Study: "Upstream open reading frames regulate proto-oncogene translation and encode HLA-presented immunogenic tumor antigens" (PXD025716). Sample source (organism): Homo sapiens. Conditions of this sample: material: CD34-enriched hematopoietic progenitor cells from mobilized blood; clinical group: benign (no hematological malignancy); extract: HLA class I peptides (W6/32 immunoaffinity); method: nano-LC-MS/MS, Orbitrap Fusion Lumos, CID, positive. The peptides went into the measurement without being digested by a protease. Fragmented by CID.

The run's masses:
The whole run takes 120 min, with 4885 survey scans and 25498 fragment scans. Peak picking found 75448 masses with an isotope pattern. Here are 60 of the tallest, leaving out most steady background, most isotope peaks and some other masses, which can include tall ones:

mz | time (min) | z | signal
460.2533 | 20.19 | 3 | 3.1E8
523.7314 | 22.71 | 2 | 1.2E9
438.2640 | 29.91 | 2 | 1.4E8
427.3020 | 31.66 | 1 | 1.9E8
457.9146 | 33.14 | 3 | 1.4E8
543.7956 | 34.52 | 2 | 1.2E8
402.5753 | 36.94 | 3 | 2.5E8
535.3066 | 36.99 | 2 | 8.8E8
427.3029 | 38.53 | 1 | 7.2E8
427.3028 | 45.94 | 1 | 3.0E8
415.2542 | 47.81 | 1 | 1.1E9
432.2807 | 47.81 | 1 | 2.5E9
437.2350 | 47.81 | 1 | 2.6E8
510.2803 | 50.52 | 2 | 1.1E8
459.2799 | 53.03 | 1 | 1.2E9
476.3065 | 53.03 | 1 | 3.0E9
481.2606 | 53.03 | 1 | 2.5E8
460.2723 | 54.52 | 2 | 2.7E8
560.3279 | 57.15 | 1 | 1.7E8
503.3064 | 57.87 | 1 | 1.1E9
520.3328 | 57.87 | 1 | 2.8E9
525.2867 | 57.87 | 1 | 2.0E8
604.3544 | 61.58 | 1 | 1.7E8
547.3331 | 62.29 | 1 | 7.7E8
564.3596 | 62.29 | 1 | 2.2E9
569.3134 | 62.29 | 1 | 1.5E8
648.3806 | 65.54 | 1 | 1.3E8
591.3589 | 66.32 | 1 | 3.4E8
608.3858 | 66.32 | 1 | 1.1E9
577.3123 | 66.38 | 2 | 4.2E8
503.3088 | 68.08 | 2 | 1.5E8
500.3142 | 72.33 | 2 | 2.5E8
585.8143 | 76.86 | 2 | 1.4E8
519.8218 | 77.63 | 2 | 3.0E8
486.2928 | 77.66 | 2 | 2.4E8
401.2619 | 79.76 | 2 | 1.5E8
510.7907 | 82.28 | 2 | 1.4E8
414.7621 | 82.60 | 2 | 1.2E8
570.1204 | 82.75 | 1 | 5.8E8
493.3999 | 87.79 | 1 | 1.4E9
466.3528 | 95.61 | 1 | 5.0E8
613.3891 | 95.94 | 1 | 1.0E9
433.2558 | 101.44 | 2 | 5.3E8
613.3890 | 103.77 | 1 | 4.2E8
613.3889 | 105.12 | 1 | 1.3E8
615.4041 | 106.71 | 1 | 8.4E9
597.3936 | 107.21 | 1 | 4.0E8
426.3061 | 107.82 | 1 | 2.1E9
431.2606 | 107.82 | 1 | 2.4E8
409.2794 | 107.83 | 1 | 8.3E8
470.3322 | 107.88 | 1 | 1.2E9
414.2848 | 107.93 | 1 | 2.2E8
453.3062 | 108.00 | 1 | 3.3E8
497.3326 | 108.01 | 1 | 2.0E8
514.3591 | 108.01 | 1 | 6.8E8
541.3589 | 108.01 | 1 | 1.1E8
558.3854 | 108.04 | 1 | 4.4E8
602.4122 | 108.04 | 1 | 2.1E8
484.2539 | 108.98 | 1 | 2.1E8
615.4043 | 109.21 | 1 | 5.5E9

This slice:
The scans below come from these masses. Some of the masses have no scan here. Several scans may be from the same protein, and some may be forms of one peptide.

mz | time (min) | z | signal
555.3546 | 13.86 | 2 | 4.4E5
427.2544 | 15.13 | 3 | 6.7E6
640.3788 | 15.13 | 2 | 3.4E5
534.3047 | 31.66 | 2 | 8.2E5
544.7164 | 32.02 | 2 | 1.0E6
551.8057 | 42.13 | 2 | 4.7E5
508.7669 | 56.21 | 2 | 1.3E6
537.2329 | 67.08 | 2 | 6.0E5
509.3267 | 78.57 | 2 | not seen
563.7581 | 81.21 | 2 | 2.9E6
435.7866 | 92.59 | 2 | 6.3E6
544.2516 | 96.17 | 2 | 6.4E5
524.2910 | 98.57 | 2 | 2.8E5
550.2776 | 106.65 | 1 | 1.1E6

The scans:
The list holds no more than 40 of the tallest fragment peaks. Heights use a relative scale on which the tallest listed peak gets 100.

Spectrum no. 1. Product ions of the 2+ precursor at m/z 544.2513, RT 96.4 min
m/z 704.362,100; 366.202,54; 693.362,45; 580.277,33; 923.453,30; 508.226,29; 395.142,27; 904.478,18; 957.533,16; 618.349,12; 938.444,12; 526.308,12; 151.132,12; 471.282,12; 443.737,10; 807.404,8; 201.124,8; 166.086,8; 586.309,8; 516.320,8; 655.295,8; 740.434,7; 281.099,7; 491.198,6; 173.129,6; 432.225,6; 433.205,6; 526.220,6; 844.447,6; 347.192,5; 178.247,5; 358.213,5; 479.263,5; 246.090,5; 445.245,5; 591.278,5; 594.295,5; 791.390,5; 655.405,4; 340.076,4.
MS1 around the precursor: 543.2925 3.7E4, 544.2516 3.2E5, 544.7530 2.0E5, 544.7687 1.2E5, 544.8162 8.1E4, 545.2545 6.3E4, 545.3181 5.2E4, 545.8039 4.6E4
Best hit: VFDAFLNMM
Probability correct: 99%
Fragment ions: 281.099 -> y2 | 395.142 -> y3 | 433.205 -> b4 | 491.198 -> y4-NH3 | 508.226 -> y4 | 580.277 -> b5 | 655.295 -> y5 | 693.362 -> b6 | 807.404 -> b7 | 938.444 -> b8

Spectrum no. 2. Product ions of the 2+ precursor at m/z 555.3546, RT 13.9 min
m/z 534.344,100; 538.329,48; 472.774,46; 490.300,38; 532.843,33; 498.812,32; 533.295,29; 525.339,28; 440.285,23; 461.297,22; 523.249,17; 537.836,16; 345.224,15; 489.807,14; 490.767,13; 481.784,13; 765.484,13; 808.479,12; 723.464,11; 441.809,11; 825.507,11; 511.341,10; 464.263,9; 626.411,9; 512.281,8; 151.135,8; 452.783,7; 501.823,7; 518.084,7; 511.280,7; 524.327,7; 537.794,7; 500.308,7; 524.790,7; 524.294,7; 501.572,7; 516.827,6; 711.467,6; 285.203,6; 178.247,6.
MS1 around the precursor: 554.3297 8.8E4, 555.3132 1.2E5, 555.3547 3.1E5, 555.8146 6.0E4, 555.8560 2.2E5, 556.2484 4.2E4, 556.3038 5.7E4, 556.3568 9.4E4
Best hit: KRNLPRRGL
Probability correct: 99%
Fragment ions: 285.203 -> b2 | 345.224 -> y3 | 452.783 -> b7-NH3++ | 461.297 -> b7++ | 489.807 -> b8++ | 711.467 -> y6 | 765.484 -> b6 | 808.479 -> y7-NH3 | 825.507 -> y7

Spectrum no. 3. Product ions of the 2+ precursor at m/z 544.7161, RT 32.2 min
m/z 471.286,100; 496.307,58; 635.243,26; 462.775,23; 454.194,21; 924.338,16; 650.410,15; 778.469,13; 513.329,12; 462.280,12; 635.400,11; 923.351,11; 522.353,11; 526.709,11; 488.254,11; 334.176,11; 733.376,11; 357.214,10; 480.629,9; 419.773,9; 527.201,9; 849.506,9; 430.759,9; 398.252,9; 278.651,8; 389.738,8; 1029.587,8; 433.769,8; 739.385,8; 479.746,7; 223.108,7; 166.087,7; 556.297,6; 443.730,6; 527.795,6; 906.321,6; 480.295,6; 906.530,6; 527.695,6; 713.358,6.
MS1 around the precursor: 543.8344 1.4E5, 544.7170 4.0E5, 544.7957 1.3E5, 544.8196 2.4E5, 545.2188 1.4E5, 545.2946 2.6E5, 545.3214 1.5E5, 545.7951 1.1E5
Best hit: not identified

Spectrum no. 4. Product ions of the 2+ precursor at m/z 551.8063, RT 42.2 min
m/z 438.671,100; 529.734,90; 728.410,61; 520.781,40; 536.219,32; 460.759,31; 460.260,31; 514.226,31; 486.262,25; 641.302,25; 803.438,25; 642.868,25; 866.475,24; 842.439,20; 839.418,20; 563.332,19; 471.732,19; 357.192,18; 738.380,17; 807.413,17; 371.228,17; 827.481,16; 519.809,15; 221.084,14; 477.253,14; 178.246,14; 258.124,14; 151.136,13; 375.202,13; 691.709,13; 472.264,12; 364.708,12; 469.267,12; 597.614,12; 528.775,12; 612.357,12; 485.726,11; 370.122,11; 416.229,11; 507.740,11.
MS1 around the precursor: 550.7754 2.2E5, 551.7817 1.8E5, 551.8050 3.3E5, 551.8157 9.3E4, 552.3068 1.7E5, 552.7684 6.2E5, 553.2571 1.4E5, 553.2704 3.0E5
Best hit: QFVPKSHLF
Probability correct: 99%
Fragment ions: 258.124 -> b2-H2O | 357.192 -> b3-H2O | 364.708 -> y6++ | 375.202 -> b3 | 416.229 -> y3 | 460.260 -> b8-H2O++ | 460.759 -> b8-NH3++ | 469.267 -> b8++ | 472.264 -> b4 | 563.332 -> internal-PKSHL | 728.410 -> y6 | 807.413 -> b7-NH3 | 827.481 -> y7

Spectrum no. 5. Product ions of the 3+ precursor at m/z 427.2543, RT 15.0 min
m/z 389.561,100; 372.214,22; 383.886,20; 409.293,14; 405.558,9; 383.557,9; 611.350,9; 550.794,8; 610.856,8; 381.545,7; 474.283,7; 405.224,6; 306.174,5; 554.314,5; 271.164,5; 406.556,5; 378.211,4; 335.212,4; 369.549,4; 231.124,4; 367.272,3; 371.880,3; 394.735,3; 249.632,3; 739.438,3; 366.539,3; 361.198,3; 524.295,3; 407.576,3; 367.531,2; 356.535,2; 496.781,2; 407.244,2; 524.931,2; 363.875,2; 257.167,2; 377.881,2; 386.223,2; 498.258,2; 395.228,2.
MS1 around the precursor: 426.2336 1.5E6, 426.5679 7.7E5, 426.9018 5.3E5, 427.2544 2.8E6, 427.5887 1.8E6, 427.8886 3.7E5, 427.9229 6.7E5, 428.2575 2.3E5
Best hit: RRVEKHWRL
Probability correct: 90%
Fragment ions: 271.164 -> b4++ | 306.174 -> y4++ | 335.212 -> b5++ | 394.735 -> b6-H2O++ | 395.228 -> b6-NH3++ | 474.283 -> y3 | 496.781 -> b7++ | 524.295 -> b4-NH3 | 739.438 -> y5

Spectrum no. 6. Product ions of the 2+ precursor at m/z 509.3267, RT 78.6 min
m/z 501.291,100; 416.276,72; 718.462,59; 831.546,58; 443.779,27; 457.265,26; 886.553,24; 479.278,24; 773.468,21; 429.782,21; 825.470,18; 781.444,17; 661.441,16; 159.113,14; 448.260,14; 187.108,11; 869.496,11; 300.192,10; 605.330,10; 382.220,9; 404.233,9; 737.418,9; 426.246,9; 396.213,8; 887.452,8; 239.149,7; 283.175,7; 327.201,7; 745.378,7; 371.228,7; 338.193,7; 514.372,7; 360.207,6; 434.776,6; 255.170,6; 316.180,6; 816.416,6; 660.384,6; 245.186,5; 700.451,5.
Best hit: SVIGFRILL
Probability correct: 99%
Fragment ions: 159.113 -> a2 | 187.108 -> b2 | 245.186 -> y2 | 300.192 -> b3 | 416.276 -> y7++ | 434.776 -> b8-H2O++ | 443.779 -> b8++ | 514.372 -> y4 | 660.384 -> b6 | 661.441 -> y5 | 718.462 -> y6 | 773.468 -> b7 | 831.546 -> y7 | 886.553 -> b8

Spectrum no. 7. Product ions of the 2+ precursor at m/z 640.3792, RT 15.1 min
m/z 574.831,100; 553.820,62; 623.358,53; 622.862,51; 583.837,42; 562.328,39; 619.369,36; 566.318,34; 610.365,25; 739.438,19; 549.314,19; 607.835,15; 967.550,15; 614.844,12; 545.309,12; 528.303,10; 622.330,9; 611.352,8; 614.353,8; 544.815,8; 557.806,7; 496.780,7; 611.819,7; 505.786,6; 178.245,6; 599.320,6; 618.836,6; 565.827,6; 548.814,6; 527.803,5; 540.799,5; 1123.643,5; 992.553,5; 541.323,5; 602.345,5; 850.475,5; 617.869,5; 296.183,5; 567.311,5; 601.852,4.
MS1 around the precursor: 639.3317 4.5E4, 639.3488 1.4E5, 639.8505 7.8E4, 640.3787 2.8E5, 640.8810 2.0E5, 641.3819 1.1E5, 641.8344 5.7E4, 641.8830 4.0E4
Best hit: RRVEKHWRL
Probability correct: 99%
Fragment ions: 296.183 -> b2-NH3 | 496.780 -> b7++ | 541.323 -> b4 | 553.820 -> y8-NH3++ | 562.328 -> y8++ | 565.827 -> b8-H2O++ | 566.318 -> b8-NH3++ | 574.831 -> b8++ | 739.438 -> y5 | 850.475 -> y6-H2O | 967.550 -> y7 | 992.553 -> b7 | 1123.643 -> y8

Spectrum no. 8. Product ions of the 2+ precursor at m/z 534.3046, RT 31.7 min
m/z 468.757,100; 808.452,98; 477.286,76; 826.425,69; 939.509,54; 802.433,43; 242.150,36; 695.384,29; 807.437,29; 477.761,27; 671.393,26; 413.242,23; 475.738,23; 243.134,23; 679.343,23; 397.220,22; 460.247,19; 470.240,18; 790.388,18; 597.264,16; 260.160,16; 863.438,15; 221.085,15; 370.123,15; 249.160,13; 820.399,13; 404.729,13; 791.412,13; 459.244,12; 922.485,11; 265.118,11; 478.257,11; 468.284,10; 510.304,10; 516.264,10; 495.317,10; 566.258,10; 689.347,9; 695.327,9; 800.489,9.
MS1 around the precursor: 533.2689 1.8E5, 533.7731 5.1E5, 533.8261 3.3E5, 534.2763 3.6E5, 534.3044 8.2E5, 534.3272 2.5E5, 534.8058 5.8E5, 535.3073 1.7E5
Best hit: KLMGQIHQL
Probability correct: 99%
Fragment ions: 242.150 -> y2-H2O | 243.134 -> y2-NH3 | 260.160 -> y2 | 397.220 -> y3 | 404.729 -> b7++ | 460.247 -> b8-NH3++ | 468.757 -> b8++ | 510.304 -> y4 | 671.393 -> b6 | 695.384 -> y6 | 808.452 -> b7 | 826.425 -> y7 | 922.485 -> y8-NH3 | 939.509 -> y8

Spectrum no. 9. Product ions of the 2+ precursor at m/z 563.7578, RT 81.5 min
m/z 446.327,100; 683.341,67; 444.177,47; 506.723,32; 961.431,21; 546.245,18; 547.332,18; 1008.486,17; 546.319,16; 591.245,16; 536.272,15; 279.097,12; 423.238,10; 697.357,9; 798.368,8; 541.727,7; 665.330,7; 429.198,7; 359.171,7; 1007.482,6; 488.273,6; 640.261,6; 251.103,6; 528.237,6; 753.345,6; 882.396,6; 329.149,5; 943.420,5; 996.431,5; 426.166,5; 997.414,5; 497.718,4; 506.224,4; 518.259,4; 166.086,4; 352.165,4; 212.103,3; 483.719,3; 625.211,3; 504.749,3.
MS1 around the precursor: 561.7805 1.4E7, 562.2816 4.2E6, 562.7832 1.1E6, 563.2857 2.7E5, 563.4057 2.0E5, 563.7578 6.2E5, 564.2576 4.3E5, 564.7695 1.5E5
Best hit: IYSTAFDYF
Probability correct: 99%
Fragment ions: 166.086 -> y1 | 329.149 -> y2 | 426.166 -> y3-H2O | 444.177 -> y3 | 518.259 -> b5-H2O | 536.272 -> b5 | 591.245 -> y4 | 665.330 -> b6-H2O | 683.341 -> b6 | 798.368 -> b7 | 943.420 -> b8-H2O | 961.431 -> b8

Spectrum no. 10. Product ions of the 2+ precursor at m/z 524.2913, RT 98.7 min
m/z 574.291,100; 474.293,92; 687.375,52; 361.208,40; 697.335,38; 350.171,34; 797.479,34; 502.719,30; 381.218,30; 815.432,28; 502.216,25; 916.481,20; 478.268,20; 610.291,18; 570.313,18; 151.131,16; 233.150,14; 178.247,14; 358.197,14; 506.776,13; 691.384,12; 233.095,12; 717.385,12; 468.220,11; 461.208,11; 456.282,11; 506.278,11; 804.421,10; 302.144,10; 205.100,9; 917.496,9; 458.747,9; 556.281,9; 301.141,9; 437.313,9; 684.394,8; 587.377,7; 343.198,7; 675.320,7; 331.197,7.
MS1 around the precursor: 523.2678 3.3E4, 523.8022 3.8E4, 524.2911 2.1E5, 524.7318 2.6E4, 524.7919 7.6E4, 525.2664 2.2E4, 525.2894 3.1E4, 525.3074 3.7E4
Best hit: TMLDILQTL
Probability correct: 99%
Fragment ions: 205.100 -> a2 | 233.095 -> b2 | 233.150 -> y2 | 343.198 -> y3-H2O | 361.208 -> y3 | 456.282 -> y4-H2O | 461.208 -> b4 | 474.293 -> y4 | 556.281 -> b5-H2O | 574.291 -> b5 | 587.377 -> y5 | 684.394 -> y6-H2O | 687.375 -> b6 | 797.479 -> y7-H2O | 815.432 -> b7 | 916.481 -> b8
Likely also present: LLDDIFAQL (2+), giving 331.197 -> y3 | 478.268 -> y4 | 570.313 -> b5 | 717.385 -> b6

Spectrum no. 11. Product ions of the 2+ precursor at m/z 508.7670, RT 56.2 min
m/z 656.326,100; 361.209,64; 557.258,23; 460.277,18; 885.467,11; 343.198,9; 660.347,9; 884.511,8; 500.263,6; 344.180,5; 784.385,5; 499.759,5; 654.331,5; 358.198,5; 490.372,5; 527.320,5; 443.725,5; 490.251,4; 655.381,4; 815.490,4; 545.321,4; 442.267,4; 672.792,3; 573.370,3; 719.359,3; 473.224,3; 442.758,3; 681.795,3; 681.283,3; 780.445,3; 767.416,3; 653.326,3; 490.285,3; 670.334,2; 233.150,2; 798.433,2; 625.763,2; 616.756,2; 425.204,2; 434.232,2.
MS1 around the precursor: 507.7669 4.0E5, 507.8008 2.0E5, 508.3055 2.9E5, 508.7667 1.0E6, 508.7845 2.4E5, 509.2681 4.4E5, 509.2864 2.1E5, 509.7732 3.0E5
Best hit: AEQDLVQTL
Probability correct: 99%
Fragment ions: 233.150 -> y2 | 343.198 -> y3-H2O | 344.180 -> y3-NH3 | 361.209 -> y3 | 442.267 -> y4-H2O | 460.277 -> y4 | 499.759 -> precursor-H2O++ | 500.263 -> precursor-H2O++ M+1 | 557.258 -> b5 | 656.326 -> b6 | 784.385 -> b7 | 798.433 -> y7-H2O

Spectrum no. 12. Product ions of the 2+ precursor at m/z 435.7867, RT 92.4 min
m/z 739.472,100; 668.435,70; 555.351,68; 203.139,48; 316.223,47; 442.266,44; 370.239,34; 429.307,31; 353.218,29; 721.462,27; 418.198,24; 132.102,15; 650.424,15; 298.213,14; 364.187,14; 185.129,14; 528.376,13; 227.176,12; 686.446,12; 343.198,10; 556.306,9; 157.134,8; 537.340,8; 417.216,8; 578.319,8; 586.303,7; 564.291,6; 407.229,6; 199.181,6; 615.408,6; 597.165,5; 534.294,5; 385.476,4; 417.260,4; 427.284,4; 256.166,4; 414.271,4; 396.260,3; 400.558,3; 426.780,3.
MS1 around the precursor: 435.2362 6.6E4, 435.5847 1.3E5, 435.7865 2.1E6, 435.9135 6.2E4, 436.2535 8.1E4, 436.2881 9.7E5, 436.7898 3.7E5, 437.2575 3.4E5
Best hit: ALASVLLAL
Probability correct: 99%
Fragment ions: 132.102 -> y1 | 157.134 -> a2 | 185.129 -> b2 | 199.181 -> internal-LL-CO | 203.139 -> y2 | 227.176 -> internal-LL | 256.166 -> b3 | 298.213 -> y3-H2O | 316.223 -> y3 | 343.198 -> b4 | 414.271 -> a5 | 426.780 -> precursor-H2O++ | 429.307 -> y4 | 442.266 -> b5 | 528.376 -> y5 | 537.340 -> b6-H2O | 555.351 -> b6 | 615.408 -> y6 | 650.424 -> b7-H2O | 668.435 -> b7 | 686.446 -> y7 | 721.462 -> b8-H2O | 739.472 -> b8

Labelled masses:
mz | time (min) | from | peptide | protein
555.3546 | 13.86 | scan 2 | KRNLPRRGL | NDUFA13
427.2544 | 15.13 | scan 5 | RRVEKHWRL | EIF2S3 (or a close relative)
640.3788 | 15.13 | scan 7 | RRVEKHWRL | EIF2S3 (or a close relative)
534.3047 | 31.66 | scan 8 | KLMGQIHQL | GOLGA5
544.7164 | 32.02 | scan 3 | unassigned | -
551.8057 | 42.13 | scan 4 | QFVPKSHLF | WDR3
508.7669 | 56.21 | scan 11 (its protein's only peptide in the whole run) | AEQDLVQTL | STK26 (rests on one peptide)
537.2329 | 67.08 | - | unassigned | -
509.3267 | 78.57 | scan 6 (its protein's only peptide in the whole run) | SVIGFRILL | TRAC (or a close relative) (rests on one peptide)
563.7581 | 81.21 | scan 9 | IYSTAFDYF | PI4KA (or a close relative)
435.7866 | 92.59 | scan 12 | ALASVLLAL | PRTN3
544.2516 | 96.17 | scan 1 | VFDAFLNMM | PI4KA
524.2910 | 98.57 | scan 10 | TMLDILQTL | PI4KA
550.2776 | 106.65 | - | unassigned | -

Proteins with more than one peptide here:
- Scans 1, 9 and 10: 3 peptides of Phosphatidylinositol 4-kinase alpha (PI4KA, P42356). These scans cover residues 943-951, 1009-1017 and 1378-1386 of its 2102 residues. 1 of the peptides could also come from a close relative.